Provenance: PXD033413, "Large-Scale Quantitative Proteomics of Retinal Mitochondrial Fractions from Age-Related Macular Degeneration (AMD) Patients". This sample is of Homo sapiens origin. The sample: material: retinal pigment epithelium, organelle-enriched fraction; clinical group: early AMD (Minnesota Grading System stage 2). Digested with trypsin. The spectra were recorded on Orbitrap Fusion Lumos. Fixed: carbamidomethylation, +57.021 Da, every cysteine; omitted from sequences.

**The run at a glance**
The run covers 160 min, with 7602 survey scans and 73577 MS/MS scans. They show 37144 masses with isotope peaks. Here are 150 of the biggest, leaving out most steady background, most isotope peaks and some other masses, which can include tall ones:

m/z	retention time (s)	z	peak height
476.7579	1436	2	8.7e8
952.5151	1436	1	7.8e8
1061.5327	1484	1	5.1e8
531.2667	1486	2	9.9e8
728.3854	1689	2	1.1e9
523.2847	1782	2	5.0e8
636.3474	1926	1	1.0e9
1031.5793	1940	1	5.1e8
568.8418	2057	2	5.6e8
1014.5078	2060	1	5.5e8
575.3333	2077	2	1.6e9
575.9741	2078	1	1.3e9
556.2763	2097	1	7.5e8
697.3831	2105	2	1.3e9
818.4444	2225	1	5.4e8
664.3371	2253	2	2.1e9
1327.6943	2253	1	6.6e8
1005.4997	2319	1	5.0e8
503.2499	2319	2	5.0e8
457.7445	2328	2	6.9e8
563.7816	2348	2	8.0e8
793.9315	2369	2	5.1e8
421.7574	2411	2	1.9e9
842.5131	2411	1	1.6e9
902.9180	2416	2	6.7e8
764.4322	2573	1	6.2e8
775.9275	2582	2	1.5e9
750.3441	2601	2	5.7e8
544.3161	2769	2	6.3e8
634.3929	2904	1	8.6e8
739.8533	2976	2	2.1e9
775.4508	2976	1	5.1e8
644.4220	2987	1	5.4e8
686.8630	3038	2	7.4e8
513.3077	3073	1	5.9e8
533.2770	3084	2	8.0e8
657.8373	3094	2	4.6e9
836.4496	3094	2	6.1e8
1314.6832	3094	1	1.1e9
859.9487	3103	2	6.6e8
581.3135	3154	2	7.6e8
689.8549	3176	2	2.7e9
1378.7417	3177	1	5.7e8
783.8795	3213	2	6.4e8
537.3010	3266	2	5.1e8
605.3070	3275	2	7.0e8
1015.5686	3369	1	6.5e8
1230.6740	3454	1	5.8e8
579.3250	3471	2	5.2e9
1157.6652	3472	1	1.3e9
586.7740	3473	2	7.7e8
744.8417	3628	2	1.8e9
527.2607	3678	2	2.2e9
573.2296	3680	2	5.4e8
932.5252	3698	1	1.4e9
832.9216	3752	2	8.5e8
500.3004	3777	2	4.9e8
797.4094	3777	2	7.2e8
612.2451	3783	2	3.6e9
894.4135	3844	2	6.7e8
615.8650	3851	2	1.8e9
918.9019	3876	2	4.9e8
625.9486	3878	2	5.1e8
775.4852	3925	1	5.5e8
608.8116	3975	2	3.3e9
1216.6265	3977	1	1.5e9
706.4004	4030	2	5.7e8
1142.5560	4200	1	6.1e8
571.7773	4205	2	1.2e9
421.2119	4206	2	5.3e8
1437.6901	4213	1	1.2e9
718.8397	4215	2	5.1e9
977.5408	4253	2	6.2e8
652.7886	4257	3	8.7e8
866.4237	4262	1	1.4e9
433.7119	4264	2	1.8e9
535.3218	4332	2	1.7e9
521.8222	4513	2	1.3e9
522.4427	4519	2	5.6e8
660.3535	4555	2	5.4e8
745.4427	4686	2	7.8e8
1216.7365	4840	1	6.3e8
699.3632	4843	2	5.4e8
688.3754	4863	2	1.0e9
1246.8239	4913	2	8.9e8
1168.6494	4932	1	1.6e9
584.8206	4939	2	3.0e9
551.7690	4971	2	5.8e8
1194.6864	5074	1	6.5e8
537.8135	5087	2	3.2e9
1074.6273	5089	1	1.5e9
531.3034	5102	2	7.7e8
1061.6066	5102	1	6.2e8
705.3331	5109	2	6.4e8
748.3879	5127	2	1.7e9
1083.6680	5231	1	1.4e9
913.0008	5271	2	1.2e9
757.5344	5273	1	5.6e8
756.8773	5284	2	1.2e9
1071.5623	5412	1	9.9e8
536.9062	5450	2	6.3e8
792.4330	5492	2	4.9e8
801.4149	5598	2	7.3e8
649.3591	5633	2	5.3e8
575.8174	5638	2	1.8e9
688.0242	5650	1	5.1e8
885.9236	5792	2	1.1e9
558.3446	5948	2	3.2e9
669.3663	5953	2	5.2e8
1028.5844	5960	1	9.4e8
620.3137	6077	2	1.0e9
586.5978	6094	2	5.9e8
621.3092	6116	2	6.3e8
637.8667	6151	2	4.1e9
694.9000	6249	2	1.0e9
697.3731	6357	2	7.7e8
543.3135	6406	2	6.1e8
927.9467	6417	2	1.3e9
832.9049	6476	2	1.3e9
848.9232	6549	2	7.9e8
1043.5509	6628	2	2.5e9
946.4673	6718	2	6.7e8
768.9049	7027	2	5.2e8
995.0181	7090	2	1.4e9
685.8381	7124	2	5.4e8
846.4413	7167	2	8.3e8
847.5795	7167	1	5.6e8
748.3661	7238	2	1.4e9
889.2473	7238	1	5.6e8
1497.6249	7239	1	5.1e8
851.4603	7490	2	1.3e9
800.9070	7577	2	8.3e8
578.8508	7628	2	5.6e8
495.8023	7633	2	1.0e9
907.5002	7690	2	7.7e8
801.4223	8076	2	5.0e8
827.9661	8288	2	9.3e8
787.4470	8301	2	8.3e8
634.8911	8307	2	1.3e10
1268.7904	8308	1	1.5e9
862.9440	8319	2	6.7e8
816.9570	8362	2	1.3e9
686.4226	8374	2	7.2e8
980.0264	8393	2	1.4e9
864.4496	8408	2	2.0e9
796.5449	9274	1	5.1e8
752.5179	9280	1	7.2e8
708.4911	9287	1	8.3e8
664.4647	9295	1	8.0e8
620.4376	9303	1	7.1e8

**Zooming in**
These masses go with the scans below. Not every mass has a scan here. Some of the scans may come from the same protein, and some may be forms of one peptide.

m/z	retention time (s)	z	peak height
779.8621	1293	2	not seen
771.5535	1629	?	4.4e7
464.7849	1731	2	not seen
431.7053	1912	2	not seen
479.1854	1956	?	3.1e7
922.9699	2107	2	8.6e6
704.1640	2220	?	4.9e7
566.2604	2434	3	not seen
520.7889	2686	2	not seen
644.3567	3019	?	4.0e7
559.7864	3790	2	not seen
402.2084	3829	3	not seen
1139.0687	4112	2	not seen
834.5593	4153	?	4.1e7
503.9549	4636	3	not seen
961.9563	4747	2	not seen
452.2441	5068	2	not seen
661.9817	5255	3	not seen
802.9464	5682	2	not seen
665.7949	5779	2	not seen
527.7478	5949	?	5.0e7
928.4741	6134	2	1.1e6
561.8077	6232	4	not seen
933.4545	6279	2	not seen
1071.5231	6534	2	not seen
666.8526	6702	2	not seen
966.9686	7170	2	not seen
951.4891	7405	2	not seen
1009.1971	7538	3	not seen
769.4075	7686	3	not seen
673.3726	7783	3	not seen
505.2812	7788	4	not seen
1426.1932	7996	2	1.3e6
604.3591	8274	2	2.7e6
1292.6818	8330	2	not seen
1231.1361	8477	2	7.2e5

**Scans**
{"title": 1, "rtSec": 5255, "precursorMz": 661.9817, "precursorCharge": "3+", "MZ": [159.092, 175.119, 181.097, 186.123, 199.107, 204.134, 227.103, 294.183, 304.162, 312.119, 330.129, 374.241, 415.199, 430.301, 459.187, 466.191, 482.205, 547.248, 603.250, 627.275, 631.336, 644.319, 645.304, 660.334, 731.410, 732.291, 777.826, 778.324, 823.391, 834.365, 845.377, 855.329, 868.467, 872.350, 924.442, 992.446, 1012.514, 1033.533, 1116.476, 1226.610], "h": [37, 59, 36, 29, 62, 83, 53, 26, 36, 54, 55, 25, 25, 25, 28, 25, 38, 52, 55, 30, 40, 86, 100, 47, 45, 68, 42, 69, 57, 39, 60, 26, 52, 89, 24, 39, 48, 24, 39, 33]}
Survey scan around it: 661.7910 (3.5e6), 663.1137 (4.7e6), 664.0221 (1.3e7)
Labelled peaks: 204.13 -> y2; 430.30 -> y4; 731.41 -> y6; 868.47 -> y7; 872.35 -> b8; 1116.48 -> b10; 627.28 -> b11^2+; 777.83 -> b13^2+; 834.37 -> b14^2+; 186.12 -> y2-18; 855.33 -> b8-17; 415.20 -> int(WDL); 159.09 -> immonium W; 778.32 -> b13^2+ 13C
Possible sequences:
1) FGEEHSANPFHWDLIGK	highly likely, 90%
Source protein: Retinal-specific phospholipid-transporting ATPase ABCA4 (ABCA4, P78363)

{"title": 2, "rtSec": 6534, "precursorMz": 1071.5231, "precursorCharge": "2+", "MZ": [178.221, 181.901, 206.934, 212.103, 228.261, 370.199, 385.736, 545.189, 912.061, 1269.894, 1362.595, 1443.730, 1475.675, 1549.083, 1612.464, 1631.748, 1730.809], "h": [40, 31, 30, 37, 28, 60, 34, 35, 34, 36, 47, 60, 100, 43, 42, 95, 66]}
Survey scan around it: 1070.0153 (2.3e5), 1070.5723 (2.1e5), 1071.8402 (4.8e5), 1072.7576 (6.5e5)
Labelled peaks: 1362.60 -> y12; 1475.68 -> y13; 1631.75 -> y15; 1730.81 -> y16; 212.10 -> b2
Possible sequences:
1) NPSIVGVLCTD(-h2o)SQGLNLGCR	less likely, 20%
2) NPSIVGVLCT(-h2o)DSQGLNLGCR	less likely, 10%
3) NPSIVGVLCTDS(-h2o)QGLNLGCR	less likely, 5%
Source protein: Ragulator complex protein LAMTOR5 (LAMTOR5, O43504), if the peptide is right

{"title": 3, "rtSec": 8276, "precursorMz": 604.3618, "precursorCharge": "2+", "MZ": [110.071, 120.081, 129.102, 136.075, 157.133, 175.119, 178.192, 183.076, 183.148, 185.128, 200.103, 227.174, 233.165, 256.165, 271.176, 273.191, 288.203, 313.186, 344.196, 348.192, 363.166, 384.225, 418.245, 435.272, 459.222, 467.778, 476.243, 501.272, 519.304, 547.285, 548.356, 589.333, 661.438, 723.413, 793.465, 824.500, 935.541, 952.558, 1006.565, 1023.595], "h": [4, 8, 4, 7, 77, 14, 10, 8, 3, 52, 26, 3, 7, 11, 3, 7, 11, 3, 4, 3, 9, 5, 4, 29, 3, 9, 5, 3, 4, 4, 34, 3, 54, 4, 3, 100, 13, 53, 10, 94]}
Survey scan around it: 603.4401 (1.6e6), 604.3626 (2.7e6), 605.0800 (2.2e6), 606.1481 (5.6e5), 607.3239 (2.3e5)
Labelled peaks: 175.12 -> y1; 288.20 -> y2; 435.27 -> y3; 548.36 -> y4; 661.44 -> y5; 824.50 -> y6; 952.56 -> y7; 1023.60 -> y8; 185.13 -> b2; 256.17 -> b3; 384.23 -> b4; 547.29 -> b5; 271.18 -> y2-17; 418.25 -> y3-17; 935.54 -> y7-17; 1006.57 -> y8-17; 157.13 -> a2; 200.10 -> int(AQ); 227.17 -> int(LL); 313.19 -> int(LAQ); 363.17 -> int(AQY); 120.08 -> immonium F; 136.08 -> immonium Y
Possible sequences:
1) ALAQYLLFLR	almost certain, 99%
Source protein: Peroxisomal membrane protein 2 (PXMP2, Q9NR77)

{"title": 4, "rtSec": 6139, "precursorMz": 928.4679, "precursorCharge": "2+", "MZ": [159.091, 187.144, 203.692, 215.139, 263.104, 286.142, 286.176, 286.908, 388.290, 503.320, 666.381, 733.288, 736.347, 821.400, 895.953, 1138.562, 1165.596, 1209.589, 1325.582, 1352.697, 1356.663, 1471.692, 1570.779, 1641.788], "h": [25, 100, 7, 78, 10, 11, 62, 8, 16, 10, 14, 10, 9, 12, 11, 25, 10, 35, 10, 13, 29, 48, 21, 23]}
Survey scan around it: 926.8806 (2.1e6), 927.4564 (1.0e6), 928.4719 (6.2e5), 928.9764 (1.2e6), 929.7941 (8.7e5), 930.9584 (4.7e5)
Labelled peaks: 388.29 -> y3; 503.32 -> y4; 666.38 -> y5; 1138.56 -> y9; 1209.59 -> y10; 1356.66 -> y11; 1471.69 -> y12; 736.35 -> y12^2+; 1570.78 -> y13; 1641.79 -> y14; 821.40 -> y14^2+; 215.14 -> b2; 286.18 -> b3; 187.14 -> a2; 263.10 -> int(DF)
Possible sequences:
1) TIAVDFAS(fo)EDIYDKIK	highly likely, 85%
Source protein: Very-long-chain 3-oxoacyl-CoA reductase (HSD17B12, Q53GQ0)

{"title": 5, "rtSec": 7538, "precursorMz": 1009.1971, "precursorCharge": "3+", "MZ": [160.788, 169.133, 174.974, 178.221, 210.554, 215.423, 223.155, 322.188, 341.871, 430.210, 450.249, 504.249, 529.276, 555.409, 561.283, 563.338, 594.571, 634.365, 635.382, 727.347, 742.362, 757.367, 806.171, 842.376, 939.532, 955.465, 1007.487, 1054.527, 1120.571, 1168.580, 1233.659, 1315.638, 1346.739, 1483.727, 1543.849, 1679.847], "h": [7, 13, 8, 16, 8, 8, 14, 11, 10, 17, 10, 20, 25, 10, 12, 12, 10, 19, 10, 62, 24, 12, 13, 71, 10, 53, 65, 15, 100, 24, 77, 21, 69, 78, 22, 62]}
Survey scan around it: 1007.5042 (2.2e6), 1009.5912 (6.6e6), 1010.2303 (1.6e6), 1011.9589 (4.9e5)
Labelled peaks: 727.35 -> y8; 842.38 -> y9; 955.47 -> y10; 1054.53 -> y11; 1168.58 -> y12; 1315.64 -> y13; 1483.73 -> y15; 742.36 -> y15^2+; 1679.85 -> y17; 322.19 -> b3; 450.25 -> b4; 563.34 -> b5; 634.37 -> b6; 1007.49 -> b10; 504.25 -> b10^2+; 1120.57 -> b11; 1233.66 -> b12; 1346.74 -> b13; 223.16 -> a2; 430.21 -> int(PAFN); 529.28 -> int(PAFNV)
Possible sequences:
1) HIAQLAGNSDLILPVPAFNVIN(deam)GGSHAGNK	almost certain, 98%
Source protein: Gamma-enolase (ENO2, P09104)

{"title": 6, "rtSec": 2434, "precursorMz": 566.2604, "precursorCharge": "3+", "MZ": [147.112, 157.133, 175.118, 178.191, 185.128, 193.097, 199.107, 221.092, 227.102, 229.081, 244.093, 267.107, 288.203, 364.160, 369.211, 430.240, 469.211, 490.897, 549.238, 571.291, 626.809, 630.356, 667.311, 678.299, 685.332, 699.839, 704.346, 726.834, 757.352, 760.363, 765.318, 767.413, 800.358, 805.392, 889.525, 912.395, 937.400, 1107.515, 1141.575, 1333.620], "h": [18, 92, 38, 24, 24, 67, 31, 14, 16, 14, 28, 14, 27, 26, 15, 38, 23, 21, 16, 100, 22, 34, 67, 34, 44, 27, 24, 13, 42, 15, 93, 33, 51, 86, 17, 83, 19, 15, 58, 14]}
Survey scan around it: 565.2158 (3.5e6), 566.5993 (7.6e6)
Labelled peaks: 175.12 -> y1; 685.33 -> y5; 800.36 -> y6; 469.21 -> y7^2+; 1107.52 -> y9; 1333.62 -> y11; 667.31 -> y11^2+; 490.90 -> y12^3+; 227.10 -> b2; 364.16 -> b3; 760.36 -> b7; 726.83 -> y12-18^2+; 199.11 -> a2
Possible sequences:
1) PEHPEGIHDSFFER	almost certain, 99%
Source protein: Retinal-specific phospholipid-transporting ATPase ABCA4 (ABCA4, P78363)

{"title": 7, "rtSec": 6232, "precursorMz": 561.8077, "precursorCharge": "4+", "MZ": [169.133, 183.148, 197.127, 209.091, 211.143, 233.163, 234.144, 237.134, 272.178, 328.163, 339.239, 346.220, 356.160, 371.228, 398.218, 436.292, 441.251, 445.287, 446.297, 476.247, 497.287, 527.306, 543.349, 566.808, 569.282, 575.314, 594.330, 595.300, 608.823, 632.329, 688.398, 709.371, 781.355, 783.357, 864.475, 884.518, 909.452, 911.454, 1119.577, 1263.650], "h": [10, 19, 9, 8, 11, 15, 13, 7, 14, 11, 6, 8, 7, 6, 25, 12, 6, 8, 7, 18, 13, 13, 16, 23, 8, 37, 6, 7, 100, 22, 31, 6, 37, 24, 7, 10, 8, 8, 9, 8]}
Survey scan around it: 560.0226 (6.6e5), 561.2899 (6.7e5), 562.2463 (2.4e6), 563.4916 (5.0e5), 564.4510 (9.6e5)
Labelled peaks: 476.25 -> y4; 575.31 -> y5; 688.40 -> y6; 884.52 -> y8; 566.81 -> b10^2+; 1263.65 -> b11; 632.33 -> b11^2+
Possible sequences:
1) DNKSPLHLVQMPPVIVETAR	highly likely, 90%
Source protein: Phosphatidylinositol 4-kinase type 2-alpha (PI4K2A, Q9BTU6)
Likely also present: FLHVPDTFEGHFDGVPVISK, 4+, precursor 561.04. Ions: 234.14 -> y2; 398.22 -> b3; 446.30 -> y4; 497.29 -> b4; 543.35 -> y5; 709.37 -> b6

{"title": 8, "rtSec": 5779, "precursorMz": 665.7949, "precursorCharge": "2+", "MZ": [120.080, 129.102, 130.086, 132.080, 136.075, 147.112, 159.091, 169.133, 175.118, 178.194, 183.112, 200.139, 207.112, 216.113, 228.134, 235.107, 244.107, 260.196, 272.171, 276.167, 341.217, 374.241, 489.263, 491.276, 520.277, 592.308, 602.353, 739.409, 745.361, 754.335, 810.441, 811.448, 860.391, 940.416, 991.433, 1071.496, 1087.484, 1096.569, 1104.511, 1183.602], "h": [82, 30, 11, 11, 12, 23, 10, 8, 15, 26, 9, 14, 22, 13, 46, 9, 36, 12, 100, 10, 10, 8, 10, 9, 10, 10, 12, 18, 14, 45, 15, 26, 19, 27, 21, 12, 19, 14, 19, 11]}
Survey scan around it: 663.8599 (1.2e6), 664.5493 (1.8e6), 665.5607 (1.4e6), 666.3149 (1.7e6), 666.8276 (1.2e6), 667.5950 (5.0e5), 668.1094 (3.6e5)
Labelled peaks: 175.12 -> y1; 276.17 -> y2; 754.34 -> y6; 940.42 -> y7; 1087.48 -> y8; 244.11 -> b2; 216.11 -> a2; 120.08 -> immonium F; 136.08 -> immonium Y; 159.09 -> immonium W
Possible sequences:
1) GWFWGYEETR	almost certain, 99%
Source protein: GDP-fucose protein O-fucosyltransferase 2 (POFUT2, Q9Y2G5)

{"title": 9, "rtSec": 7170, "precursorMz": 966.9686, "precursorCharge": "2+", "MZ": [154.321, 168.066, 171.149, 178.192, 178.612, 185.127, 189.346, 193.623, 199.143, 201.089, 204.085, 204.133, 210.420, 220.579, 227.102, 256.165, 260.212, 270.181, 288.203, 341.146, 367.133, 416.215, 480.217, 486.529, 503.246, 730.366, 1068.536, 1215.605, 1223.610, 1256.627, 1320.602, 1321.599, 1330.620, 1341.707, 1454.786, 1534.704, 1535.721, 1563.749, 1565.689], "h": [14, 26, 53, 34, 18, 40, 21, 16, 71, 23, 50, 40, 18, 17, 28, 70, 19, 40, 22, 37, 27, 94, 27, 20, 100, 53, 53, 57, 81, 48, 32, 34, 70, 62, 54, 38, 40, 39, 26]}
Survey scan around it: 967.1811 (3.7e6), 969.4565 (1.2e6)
Labelled peaks: 204.13 -> y2; 416.22 -> y4; 503.25 -> y5; 730.37 -> y7; 1068.54 -> y11; 1215.61 -> y12; 1330.62 -> y13; 1534.70 -> y15; 199.14 -> b2; 270.18 -> b3; 171.15 -> a2; 201.09 -> int(AE)
Possible sequences:
1) VVAEGFDFAN(-nh3)GINISPDGK	more likely than not, 65%
Source protein: Serum paraoxonase/arylesterase 1 (PON1, P27169), if the peptide is right

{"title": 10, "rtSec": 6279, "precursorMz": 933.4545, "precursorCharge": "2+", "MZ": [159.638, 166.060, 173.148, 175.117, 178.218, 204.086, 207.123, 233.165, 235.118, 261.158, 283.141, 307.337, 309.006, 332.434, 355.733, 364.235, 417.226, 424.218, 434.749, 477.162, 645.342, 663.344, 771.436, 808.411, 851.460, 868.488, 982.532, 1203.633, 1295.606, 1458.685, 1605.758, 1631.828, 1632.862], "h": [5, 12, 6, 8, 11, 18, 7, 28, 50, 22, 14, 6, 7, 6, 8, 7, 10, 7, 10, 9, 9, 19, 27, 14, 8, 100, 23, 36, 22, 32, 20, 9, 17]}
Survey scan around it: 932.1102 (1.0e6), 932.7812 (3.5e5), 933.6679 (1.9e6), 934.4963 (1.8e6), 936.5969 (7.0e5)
Labelled peaks: 175.12 -> y1; 771.44 -> y7; 868.49 -> y8; 434.75 -> y8^2+; 982.53 -> y9; 1295.61 -> y12; 1458.69 -> y13; 1605.76 -> y14; 261.16 -> b2; 851.46 -> y8-17; 233.17 -> a2; 477.16 -> int(YD(-h2o)SE)
Possible sequences:
1) IFFYD(-h2o)SENPPASEVLR	less likely, 30%
2) IFFYDS(-h2o)ENPPASEVLR	less likely, 5%
Source protein: Serum paraoxonase/arylesterase 1 (PON1, P27169), if the peptide is right

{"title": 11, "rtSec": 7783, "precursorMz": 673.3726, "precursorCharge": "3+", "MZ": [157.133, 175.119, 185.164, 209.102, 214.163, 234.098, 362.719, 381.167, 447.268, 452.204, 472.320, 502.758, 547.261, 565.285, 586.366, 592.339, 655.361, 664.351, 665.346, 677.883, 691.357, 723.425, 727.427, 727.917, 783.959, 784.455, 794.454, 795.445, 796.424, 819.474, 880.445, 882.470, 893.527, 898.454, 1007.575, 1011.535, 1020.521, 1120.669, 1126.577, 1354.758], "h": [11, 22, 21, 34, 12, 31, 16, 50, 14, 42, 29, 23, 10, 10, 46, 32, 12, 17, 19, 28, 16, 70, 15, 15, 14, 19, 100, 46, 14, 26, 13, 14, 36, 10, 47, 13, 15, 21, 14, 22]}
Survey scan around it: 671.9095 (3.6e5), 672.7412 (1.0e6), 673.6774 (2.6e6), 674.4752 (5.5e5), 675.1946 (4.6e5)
Labelled peaks: 175.12 -> y1; 472.32 -> y4; 586.37 -> y5; 723.43 -> y6; 794.45 -> y7; 893.53 -> y8; 447.27 -> y8^2+; 1007.58 -> y9; 1120.67 -> y10; 1354.76 -> y12; 677.88 -> y12^2+; 727.43 -> y13^2+; 783.96 -> y14^2+; 819.47 -> y15^2+; 592.34 -> y16^3+; 381.17 -> b3; 452.20 -> b4; 565.29 -> b5; 664.35 -> b6; 898.45 -> b8; 1011.54 -> b9; 880.45 -> b8-18; 209.10 -> int(HA); 784.46 -> y14^2+ 13C
Possible sequences:
1) GWHALVSFLNVAHNAILR	almost certain, 99%
Source protein: Retinal-specific phospholipid-transporting ATPase ABCA4 (ABCA4, P78363)

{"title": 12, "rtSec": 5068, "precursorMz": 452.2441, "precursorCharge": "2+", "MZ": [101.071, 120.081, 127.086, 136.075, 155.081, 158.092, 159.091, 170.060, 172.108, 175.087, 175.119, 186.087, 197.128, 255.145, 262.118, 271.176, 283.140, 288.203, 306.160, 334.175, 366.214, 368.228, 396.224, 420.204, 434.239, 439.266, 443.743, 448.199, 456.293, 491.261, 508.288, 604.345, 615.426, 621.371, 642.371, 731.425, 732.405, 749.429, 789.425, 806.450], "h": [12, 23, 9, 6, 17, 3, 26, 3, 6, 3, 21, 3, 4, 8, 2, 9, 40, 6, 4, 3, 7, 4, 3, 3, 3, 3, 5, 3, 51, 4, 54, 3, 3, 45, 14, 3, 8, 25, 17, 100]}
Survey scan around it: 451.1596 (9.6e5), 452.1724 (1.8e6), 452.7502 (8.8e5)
Labelled peaks: 175.12 -> y1; 288.20 -> y2; 456.29 -> y4; 642.37 -> y5; 262.12 -> b3; 448.20 -> b4; 158.09 -> y1-17; 271.18 -> y2-17; 439.27 -> y4-17; 420.20 -> a4; 120.08 -> immonium F; 159.09 -> immonium W
Possible sequences:
1) GGFWPALR	almost certain, 99%
Source protein: Peroxisomal membrane protein 2 (PXMP2, Q9NR77)

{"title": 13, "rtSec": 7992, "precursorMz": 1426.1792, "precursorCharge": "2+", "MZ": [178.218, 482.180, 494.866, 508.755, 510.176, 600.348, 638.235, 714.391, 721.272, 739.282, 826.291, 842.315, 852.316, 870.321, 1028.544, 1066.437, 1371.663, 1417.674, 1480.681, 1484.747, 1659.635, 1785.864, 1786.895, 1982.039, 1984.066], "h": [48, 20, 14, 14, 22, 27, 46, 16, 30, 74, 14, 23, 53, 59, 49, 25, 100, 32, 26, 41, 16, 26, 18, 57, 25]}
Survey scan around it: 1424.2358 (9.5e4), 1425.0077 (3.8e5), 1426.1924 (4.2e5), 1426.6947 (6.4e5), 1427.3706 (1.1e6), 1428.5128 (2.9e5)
Labelled peaks: 600.35 -> y6; 714.39 -> y7; 1028.54 -> y10; 1371.66 -> y13; 1484.75 -> y14; 1982.04 -> y19; 510.18 -> b4; 638.24 -> b5; 739.28 -> b6; 870.32 -> b7; 1066.44 -> b9; 1480.68 -> b13; 721.27 -> b6-18; 852.32 -> b7-18; 482.18 -> a4; 1417.67 -> p-17^2+
Possible sequences:
1) CQ(-nh3)THQTMPVTSILPMDVSQNPLASGR	less likely, 35%
Source protein: Visual pigment-like receptor peropsin (RRH, O14718), if the peptide is right

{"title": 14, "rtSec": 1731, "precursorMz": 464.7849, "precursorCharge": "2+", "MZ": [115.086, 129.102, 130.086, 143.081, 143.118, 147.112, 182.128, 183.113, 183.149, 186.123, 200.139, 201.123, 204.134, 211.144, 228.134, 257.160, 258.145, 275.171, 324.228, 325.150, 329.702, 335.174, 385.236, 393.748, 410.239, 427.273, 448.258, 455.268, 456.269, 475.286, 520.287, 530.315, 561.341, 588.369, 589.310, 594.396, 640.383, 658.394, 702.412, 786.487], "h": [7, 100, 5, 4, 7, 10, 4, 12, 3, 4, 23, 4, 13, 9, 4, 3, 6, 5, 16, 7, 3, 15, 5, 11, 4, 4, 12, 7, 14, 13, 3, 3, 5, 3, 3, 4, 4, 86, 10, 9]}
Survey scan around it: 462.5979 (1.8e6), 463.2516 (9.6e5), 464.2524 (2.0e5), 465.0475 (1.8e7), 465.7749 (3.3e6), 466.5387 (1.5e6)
Labelled peaks: 147.11 -> y1; 204.13 -> y2; 335.17 -> y3; 448.26 -> y4; 561.34 -> y5; 658.39 -> y6; 329.70 -> y6^2+; 786.49 -> y7; 393.75 -> y7^2+; 143.08 -> b2; 594.40 -> b6; 129.10 -> y1-18; 130.09 -> y1-17; 186.12 -> y2-18; 385.24 -> y7-17^2+; 115.09 -> a2; 456.27 -> p-17^2+; 183.15 -> int(PL-28); 200.14 -> int(AK); 211.14 -> int(PL); 324.23 -> int(PLL); 455.27 -> int(PLLM)
Possible sequences:
1) AAKPLLMGK	almost certain, 99%
Source protein: Retinal-specific phospholipid-transporting ATPase ABCA4 (ABCA4, P78363)

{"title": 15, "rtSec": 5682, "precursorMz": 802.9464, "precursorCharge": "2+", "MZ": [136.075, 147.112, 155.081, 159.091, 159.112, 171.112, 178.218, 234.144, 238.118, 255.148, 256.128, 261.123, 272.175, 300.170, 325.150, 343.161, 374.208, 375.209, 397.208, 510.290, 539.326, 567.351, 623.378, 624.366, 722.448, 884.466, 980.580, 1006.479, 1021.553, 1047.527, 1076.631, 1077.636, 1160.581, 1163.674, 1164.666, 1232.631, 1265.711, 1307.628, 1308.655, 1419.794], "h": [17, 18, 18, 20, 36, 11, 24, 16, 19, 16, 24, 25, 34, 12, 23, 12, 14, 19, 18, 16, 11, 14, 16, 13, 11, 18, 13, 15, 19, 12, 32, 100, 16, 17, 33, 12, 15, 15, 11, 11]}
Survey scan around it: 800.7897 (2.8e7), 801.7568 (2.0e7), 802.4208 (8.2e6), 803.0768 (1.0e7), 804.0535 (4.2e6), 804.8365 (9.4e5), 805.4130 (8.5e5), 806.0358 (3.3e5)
Labelled peaks: 147.11 -> y1; 234.14 -> y2; 397.21 -> y3; 510.29 -> y4; 623.38 -> y5; 722.45 -> y6; 1076.63 -> y10; 1163.67 -> y11; 159.11 -> a2; 238.12 -> int(GPT-18); 256.13 -> int(GPT); 343.16 -> int(GPTS); 567.35 -> int(PSAVVL); 136.08 -> immonium Y
Possible sequences:
1) SVGPTSPSAVVLLYSK	almost certain, 99%
Source protein: Dihydroxyacetone phosphate acyltransferase (GNPAT, O15228)

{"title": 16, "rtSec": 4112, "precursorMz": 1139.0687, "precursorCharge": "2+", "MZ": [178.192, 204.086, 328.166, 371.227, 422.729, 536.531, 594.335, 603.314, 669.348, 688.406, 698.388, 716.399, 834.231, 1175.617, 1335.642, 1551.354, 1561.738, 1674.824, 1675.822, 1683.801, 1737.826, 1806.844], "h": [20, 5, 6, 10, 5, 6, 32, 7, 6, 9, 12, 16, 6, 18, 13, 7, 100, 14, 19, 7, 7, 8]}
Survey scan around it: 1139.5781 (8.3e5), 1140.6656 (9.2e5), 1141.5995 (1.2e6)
Labelled peaks: 594.34 -> y5; 1175.62 -> y12; 1335.64 -> y13; 1561.74 -> y15; 1674.82 -> y16; 371.23 -> b3; 603.31 -> b5; 716.40 -> b6; 1683.80 -> b16; 698.39 -> b6-18; 688.41 -> a6; 1675.82 -> y16 13C
Possible sequences:
1) EKLTMLPECPEGAGGLPPPQR	highly likely, 90%
Source protein: Retinal-specific phospholipid-transporting ATPase ABCA4 (ABCA4, P78363)

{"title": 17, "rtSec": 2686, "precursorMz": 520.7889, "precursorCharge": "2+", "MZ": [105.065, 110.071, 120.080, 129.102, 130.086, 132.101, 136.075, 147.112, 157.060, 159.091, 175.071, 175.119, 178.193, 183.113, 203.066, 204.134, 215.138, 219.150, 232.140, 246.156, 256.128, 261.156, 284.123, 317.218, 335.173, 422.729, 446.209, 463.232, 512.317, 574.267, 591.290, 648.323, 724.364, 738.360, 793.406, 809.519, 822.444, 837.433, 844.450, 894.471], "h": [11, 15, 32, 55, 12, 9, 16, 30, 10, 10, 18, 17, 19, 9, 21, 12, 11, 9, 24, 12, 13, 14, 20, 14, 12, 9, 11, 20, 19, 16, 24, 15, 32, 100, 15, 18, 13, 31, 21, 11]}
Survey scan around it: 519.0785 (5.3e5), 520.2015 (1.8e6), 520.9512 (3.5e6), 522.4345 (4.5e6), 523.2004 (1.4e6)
Labelled peaks: 147.11 -> y1; 204.13 -> y2; 317.22 -> y3; 724.36 -> b6; 837.43 -> b7; 894.47 -> b8; 129.10 -> y1-18; 130.09 -> y1-17; 232.14 -> b4-17^2+; 183.11 -> a2
Possible sequences:
1) (pyro)-QVIREDLGK	highly likely, 90%
Source protein: AarF domain-containing protein kinase 1 (ADCK1, Q86TW2)

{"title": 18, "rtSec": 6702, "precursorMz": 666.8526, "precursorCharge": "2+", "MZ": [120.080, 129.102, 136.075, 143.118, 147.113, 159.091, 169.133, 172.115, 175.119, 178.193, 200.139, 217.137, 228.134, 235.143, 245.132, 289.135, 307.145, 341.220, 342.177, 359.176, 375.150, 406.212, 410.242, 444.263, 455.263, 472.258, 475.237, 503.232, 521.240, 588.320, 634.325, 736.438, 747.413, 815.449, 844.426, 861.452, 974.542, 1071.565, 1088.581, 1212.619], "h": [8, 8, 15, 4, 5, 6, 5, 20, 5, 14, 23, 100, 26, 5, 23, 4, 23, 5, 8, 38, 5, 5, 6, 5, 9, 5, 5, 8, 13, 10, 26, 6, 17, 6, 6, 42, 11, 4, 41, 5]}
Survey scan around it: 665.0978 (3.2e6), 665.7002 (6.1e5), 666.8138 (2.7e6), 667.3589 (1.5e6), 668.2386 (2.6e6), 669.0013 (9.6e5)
Labelled peaks: 147.11 -> y1; 307.15 -> y2; 406.21 -> y3; 521.24 -> y4; 634.33 -> y5; 747.41 -> y6; 861.45 -> y7; 974.54 -> y8; 1088.58 -> y9; 245.13 -> b2; 359.18 -> b3; 472.26 -> b4; 129.10 -> y1-18; 289.14 -> y2-18; 503.23 -> y4-18; 844.43 -> y7-17; 217.14 -> a2; 444.26 -> a4; 200.14 -> int(IN-28); 228.13 -> int(IN); 341.22 -> int(INI); 342.18 -> int(NIN); 455.26 -> int(ININ)
Possible sequences:
1) MININILS(fo)VCK	highly likely, 90%
Source protein: Very-long-chain 3-oxoacyl-CoA reductase (HSD17B12, Q53GQ0)

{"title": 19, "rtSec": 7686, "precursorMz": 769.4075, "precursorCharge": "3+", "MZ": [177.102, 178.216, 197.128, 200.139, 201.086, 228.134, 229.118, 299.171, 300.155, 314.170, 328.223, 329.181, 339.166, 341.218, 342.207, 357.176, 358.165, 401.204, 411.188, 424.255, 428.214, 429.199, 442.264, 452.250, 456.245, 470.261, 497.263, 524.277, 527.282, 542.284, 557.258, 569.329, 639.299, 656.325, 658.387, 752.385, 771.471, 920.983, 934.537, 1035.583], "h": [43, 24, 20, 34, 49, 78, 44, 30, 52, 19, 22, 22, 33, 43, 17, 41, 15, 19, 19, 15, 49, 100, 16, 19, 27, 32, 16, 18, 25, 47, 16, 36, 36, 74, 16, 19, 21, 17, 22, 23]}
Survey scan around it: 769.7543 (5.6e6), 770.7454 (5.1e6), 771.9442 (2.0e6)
Labelled peaks: none made
Possible sequences: no reliable match

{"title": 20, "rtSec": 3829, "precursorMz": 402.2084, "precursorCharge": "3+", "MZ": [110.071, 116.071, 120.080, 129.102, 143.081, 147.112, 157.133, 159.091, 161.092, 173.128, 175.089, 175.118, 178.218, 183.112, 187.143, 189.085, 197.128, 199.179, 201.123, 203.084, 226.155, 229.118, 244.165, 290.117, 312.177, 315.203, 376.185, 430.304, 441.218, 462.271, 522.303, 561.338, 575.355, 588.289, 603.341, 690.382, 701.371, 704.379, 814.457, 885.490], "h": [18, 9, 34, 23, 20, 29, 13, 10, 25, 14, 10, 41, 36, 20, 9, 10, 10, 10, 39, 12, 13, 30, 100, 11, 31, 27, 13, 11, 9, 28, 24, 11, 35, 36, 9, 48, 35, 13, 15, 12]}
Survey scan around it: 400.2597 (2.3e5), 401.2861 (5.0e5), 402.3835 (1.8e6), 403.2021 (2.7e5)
Labelled peaks: 175.12 -> y1; 312.18 -> y2; 441.22 -> y3; 588.29 -> y4; 701.37 -> y5; 814.46 -> y6; 885.49 -> y7; 189.09 -> b2; 161.09 -> a2; 290.12 -> int(SMA); 110.07 -> immonium H; 120.08 -> immonium F
Possible sequences:
1) TSMALLFEHR	almost certain, 99%
Source protein: Lactosylceramide alpha-2,3-sialyltransferase (ST3GAL5, Q9UNP4)

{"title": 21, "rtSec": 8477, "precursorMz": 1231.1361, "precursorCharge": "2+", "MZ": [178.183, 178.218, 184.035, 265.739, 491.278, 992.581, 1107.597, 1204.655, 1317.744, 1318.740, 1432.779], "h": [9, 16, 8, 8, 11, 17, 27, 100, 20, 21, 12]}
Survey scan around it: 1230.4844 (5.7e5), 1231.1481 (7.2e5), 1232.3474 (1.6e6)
Labelled peaks: 491.28 -> y5; 992.58 -> y10; 1107.60 -> y11; 1204.66 -> y12; 1317.74 -> y13; 1318.74 -> y13 13C
Possible sequences:
1) GIETGSEDLEILPN(deam)GLAFISSGLK	about even, 60%
Source protein: Serum paraoxonase/arylesterase 1 (PON1, P27169), if the peptide is right

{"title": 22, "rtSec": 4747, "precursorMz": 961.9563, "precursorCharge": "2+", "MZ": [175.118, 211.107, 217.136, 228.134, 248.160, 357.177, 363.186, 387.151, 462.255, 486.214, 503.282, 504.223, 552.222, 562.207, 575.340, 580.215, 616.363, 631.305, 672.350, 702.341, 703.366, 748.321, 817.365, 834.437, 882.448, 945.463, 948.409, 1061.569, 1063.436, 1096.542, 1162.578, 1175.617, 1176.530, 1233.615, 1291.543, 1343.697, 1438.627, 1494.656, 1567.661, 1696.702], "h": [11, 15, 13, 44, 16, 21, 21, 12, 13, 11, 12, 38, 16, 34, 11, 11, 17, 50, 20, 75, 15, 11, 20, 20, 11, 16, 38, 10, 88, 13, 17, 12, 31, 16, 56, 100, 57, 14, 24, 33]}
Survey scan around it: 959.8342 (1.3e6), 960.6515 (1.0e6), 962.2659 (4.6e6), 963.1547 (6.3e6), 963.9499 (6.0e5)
Labelled peaks: 248.16 -> y2; 363.19 -> y3; 462.26 -> y4; 575.34 -> y5; 834.44 -> y7; 1061.57 -> y9; 1175.62 -> y10; 1343.70 -> y12; 672.35 -> y12^2+; 580.22 -> b7; 945.46 -> y8-17; 562.21 -> b7-18; 552.22 -> a7
Possible sequences:
1) GGYGGGMPANVQMQLVDTK	highly likely, 90%
Source protein: CDC42 small effector protein 2 (CDC42SE2, Q9NRR3)

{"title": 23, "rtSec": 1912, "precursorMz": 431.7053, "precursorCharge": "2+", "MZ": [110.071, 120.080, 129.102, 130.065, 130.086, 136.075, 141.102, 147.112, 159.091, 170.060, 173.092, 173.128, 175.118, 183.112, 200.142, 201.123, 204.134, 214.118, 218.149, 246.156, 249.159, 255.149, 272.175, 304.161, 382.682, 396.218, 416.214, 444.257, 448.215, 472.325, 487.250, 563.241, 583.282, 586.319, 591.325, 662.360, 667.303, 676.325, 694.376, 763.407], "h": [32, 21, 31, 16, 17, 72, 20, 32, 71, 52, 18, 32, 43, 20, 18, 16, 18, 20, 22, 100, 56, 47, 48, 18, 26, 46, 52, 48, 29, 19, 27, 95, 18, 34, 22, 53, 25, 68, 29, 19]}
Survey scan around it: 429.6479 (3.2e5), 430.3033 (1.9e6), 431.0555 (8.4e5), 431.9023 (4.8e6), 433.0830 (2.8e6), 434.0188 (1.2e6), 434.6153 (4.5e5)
Labelled peaks: 175.12 -> y1; 246.16 -> y2; 448.22 -> y4; 563.24 -> y5; 676.33 -> y6; 272.18 -> a2; 159.09 -> immonium W
Possible sequences:
1) WLDSDAR	almost certain, 99%
Source protein: Bifunctional epoxide hydrolase 2 (EPHX2, P34913)
Likely also present: VTAFPATR, 2+, precursor 431.74. Ions: 201.12 -> b2; 444.26 -> y4; 591.33 -> y5; 662.36 -> y6; 763.41 -> y7

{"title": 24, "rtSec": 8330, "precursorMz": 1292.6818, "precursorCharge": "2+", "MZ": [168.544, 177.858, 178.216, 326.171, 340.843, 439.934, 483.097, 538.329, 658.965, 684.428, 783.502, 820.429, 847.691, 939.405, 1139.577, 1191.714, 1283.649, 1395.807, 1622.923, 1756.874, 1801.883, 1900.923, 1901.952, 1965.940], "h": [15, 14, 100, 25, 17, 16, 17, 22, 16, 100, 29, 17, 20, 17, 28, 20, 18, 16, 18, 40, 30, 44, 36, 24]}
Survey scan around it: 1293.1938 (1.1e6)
Labelled peaks: 684.43 -> y6; 783.50 -> y7; 1191.71 -> y11; 1622.92 -> y15; 1801.88 -> b18; 1900.92 -> b19; 326.17 -> int(PLD); 538.33 -> int(PLDLV)
Possible sequences:
1) ALCGFGGVLSCGLTHTAVVPLDLVK	about even, 60%
Source protein: a variant or close relative of Solute carrier family 25 member 3 (SLC25A3, Q00325), if the peptide is right

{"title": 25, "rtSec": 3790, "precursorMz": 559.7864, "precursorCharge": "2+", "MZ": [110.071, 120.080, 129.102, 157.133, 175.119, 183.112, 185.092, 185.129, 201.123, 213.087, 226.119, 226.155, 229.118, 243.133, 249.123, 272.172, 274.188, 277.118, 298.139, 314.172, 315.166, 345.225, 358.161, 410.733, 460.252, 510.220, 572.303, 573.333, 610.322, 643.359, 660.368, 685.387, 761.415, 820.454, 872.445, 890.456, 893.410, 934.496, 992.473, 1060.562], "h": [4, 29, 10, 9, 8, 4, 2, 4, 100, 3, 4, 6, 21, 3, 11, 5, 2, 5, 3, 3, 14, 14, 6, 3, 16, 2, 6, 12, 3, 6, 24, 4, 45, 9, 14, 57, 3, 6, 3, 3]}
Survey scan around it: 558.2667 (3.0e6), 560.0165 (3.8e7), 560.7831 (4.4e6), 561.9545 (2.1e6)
Labelled peaks: 175.12 -> y1; 274.19 -> y2; 345.23 -> y3; 460.25 -> y4; 573.33 -> y5; 660.37 -> y6; 761.42 -> y7; 890.46 -> y8; 229.12 -> b2; 358.16 -> b3; 872.45 -> y8-18; 201.12 -> a2; 243.13 -> int(IE)
Possible sequences:
1) DIETSLDAVR	almost certain, 99%
Source protein: Retinal-specific phospholipid-transporting ATPase ABCA4 (ABCA4, P78363)
Likely also present: FEDPKFEVIEKPQA, 3+, precursor 559.62. Ions: 277.12 -> b2; 315.17 -> y3; 572.30 -> y5; 685.39 -> y6; 893.41 -> b7; 992.47 -> b8; 1060.56 -> y9

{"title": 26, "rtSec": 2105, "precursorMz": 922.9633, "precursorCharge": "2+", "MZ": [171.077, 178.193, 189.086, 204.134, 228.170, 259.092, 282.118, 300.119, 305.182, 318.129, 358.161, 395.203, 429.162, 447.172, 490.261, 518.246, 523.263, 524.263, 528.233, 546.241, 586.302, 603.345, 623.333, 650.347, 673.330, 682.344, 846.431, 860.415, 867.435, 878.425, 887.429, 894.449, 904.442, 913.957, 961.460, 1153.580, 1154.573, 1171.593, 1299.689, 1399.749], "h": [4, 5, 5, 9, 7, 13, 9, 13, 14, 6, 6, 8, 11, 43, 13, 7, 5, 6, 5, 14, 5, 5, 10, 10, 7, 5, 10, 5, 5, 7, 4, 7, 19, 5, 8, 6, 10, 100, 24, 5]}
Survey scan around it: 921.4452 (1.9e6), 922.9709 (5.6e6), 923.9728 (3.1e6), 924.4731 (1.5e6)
Labelled peaks: 204.13 -> y2; 305.18 -> y3; 490.26 -> y5; 603.35 -> y6; 846.43 -> y8; 961.46 -> y9; 1171.59 -> y11; 586.30 -> y11^2+; 1299.69 -> y12; 650.35 -> y12^2+; 189.09 -> b2; 318.13 -> b3; 447.17 -> b4; 546.24 -> b5; 1153.58 -> y11-18; 1154.57 -> y11-17; 171.08 -> b2-18; 300.12 -> b3-18; 429.16 -> b4-18; 528.23 -> b5-18; 518.25 -> a5; 913.96 -> p-18^2+; 228.17 -> int(VK); 259.09 -> int(EE); 358.16 -> int(EEV); 682.34 -> int(PIDENL)
Possible sequences:
1) STEEVKPIDENLGQTGK	almost certain, 99%
Source protein: Acyl-CoA-binding domain-containing protein 5 (ACBD5, Q5T8D3)

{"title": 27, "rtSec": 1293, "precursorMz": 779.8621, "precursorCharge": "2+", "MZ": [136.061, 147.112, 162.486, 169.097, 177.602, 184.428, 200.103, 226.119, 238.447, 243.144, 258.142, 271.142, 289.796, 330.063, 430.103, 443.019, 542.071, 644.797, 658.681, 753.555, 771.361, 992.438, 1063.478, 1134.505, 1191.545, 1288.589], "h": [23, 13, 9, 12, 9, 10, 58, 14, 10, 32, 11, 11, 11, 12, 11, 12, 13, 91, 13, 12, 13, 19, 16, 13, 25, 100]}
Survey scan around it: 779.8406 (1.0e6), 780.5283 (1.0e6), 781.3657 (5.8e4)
Labelled peaks: 147.11 -> y1; 992.44 -> y8; 1063.48 -> y9; 1134.51 -> y10; 1191.55 -> y11; 1288.59 -> y12; 644.80 -> y12^2+; 200.10 -> b3; 271.14 -> b4; 258.14 -> y2-17; 243.14 -> a4; 169.10 -> int(AP); 226.12 -> int(GAP)
Possible sequences:
1) AAGAPGAACRPGCSQK	highly likely, 90%
Source protein: Protein phosphatase 1 regulatory subunit 3D (PPP1R3D, O95685)

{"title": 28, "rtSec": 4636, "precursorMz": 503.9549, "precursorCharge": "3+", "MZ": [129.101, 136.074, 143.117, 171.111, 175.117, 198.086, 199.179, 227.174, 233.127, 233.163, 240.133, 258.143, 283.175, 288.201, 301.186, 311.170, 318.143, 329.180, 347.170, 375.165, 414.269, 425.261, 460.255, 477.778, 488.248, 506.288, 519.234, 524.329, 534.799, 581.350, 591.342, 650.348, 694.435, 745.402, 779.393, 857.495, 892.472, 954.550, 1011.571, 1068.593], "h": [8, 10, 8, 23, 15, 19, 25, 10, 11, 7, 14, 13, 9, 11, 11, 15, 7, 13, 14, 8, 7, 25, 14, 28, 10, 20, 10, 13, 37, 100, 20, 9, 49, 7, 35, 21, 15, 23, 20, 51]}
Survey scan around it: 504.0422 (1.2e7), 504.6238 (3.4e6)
Labelled peaks: 175.12 -> y1; 288.20 -> y2; 425.26 -> y3; 524.33 -> y4; 581.35 -> y5; 694.44 -> y6; 857.50 -> y7; 954.55 -> y8; 477.78 -> y8^2+; 1011.57 -> y9; 506.29 -> y9^2+; 1068.59 -> y10; 534.80 -> y10^2+; 591.34 -> y11^2+; 171.11 -> b2; 258.14 -> b3; 329.18 -> b4; 240.13 -> b3-18; 311.17 -> b4-18; 143.12 -> a2; 301.19 -> a4; 318.14 -> int(GPY); 375.17 -> int(GGPY); 136.07 -> immonium Y
Possible sequences:
1) LGSALGGPYLGVHLR	almost certain, 99%
Source protein: GDP-fucose protein O-fucosyltransferase 2 (POFUT2, Q9Y2G5)

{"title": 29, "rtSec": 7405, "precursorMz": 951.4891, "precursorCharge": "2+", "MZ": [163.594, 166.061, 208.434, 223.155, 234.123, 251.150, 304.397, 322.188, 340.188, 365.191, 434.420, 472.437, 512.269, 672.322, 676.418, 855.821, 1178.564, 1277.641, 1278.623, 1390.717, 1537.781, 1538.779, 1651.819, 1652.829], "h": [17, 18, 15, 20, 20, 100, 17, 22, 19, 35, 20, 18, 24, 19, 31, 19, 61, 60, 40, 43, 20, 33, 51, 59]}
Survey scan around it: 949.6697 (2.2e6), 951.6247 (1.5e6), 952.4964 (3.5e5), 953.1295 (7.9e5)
Labelled peaks: 676.42 -> y5; 1178.56 -> y9; 1277.64 -> y10; 1390.72 -> y11; 1537.78 -> y12; 1651.82 -> y13; 251.15 -> b2; 365.19 -> b3; 512.27 -> b4; 223.16 -> a2; 1538.78 -> y12 13C; 1652.83 -> y13 13C
Possible sequences:
1) LHNFLVEEEDLFLQR	highly likely, 90%
Source protein: E3 ubiquitin-protein ligase TRIM4 (TRIM4, Q9C037)

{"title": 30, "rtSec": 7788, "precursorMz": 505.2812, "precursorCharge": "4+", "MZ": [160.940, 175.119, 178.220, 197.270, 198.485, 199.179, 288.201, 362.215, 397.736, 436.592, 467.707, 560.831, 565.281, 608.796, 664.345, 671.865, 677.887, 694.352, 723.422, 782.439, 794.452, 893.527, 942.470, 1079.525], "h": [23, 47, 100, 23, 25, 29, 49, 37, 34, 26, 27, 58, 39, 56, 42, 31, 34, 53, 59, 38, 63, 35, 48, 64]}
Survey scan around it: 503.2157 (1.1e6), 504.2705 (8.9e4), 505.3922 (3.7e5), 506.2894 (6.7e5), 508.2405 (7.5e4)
The same neutral mass as scan 11, at another charge and at about the same time. Recurring here: scan 11's b5, b6, y1, y6, y7, y8 and y12^2+.
Labelled peaks: 175.12 -> y1; 288.20 -> y2; 723.42 -> y6; 362.22 -> y6^2+; 794.45 -> y7; 397.74 -> y7^2+; 893.53 -> y8; 560.83 -> y10^2+; 677.89 -> y12^2+; 565.28 -> b5; 664.35 -> b6
Possible sequences:
1) GWHALVSFLNVAHNAILR	highly likely, 90%
Source protein: Retinal-specific phospholipid-transporting ATPase ABCA4 (ABCA4, P78363)

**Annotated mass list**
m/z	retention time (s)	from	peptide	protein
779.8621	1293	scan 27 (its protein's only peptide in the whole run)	AAGAPGAACRPGCSQK	PPP1R3D (rests on one peptide)
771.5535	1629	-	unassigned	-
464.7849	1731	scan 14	AAKPLLMGK	ABCA4
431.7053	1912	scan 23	WLDSDAR	EPHX2
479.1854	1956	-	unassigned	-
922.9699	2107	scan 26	STEEVKPIDENLGQTGK	ACBD5
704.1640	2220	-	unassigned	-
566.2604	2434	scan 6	PEHPEGIHDSFFER	ABCA4
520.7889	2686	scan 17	(pyro)-QVIREDLGK	ADCK1
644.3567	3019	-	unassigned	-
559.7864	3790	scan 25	DIETSLDAVR	ABCA4
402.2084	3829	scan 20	TSMALLFEHR	ST3GAL5
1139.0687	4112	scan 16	EKLTMLPECPEGAGGLPPPQR	ABCA4
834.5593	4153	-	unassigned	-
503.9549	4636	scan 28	LGSALGGPYLGVHLR	POFUT2
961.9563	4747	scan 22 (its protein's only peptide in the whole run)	GGYGGGMPANVQMQLVDTK	CDC42SE2 (rests on one peptide)
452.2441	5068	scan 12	GGFWPALR	PXMP2
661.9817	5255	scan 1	FGEEHSANPFHWDLIGK	ABCA4
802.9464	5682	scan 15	SVGPTSPSAVVLLYSK	GNPAT
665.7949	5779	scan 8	GWFWGYEETR	POFUT2
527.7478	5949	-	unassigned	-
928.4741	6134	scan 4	TIAVDFAS(fo)EDIYDKIK	HSD17B12
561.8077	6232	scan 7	DNKSPLHLVQMPPVIVETAR	PI4K2A
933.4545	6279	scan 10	IFFYD(-h2o)SENPPASEVLR (only a guess)	PON1, if the peptide is right
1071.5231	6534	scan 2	NPSIVGVLCTD(-h2o)SQGLNLGCR (only a guess)	LAMTOR5, if the peptide is right
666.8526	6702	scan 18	MININILS(fo)VCK	HSD17B12
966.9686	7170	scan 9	VVAEGFDFAN(-nh3)GINISPDGK (uncertain)	PON1, if the peptide is right
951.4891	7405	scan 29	LHNFLVEEEDLFLQR	TRIM4
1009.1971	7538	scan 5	HIAQLAGNSDLILPVPAFNVIN(deam)GGSHAGNK	ENO2
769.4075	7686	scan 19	unassigned	-
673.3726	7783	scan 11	GWHALVSFLNVAHNAILR	ABCA4
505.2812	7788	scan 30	GWHALVSFLNVAHNAILR	ABCA4
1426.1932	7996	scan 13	CQ(-nh3)THQTMPVTSILPMDVSQNPLASGR (only a guess)	RRH, if the peptide is right
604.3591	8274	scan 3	ALAQYLLFLR	PXMP2
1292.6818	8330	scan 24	ALCGFGGVLSCGLTHTAVVPLDLVK (uncertain)	a variant or close relative of SLC25A3, if the peptide is right
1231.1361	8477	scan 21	GIETGSEDLEILPN(deam)GLAFISSGLK (uncertain)	PON1, if the peptide is right

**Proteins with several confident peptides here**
- Scans 1, 6, 11, 14, 16, 25 and 30: 6 peptides of Retinal-specific phospholipid-transporting ATPase ABCA4 (ABCA4, P78363). These scans cover residues 389-397, 907-920, 993-1002, 1494-1514, 1623-1640 and 1861-1877 of its 2273 residues.
- Scans 3 and 12: 2 peptides of Peroxisomal membrane protein 2 (PXMP2, Q9NR77). These scans cover residues 21-30 and 146-153 of its 195 residues.
- Scans 4 and 18: 2 peptides of Very-long-chain 3-oxoacyl-CoA reductase (HSD17B12, Q53GQ0). These scans cover residues 104-119 and 157-167 of its 312 residues.
- Scans 8 and 28: 2 peptides of GDP-fucose protein O-fucosyltransferase 2 (POFUT2, Q9Y2G5). These scans cover residues 177-186 and 280-294 of its 429 residues.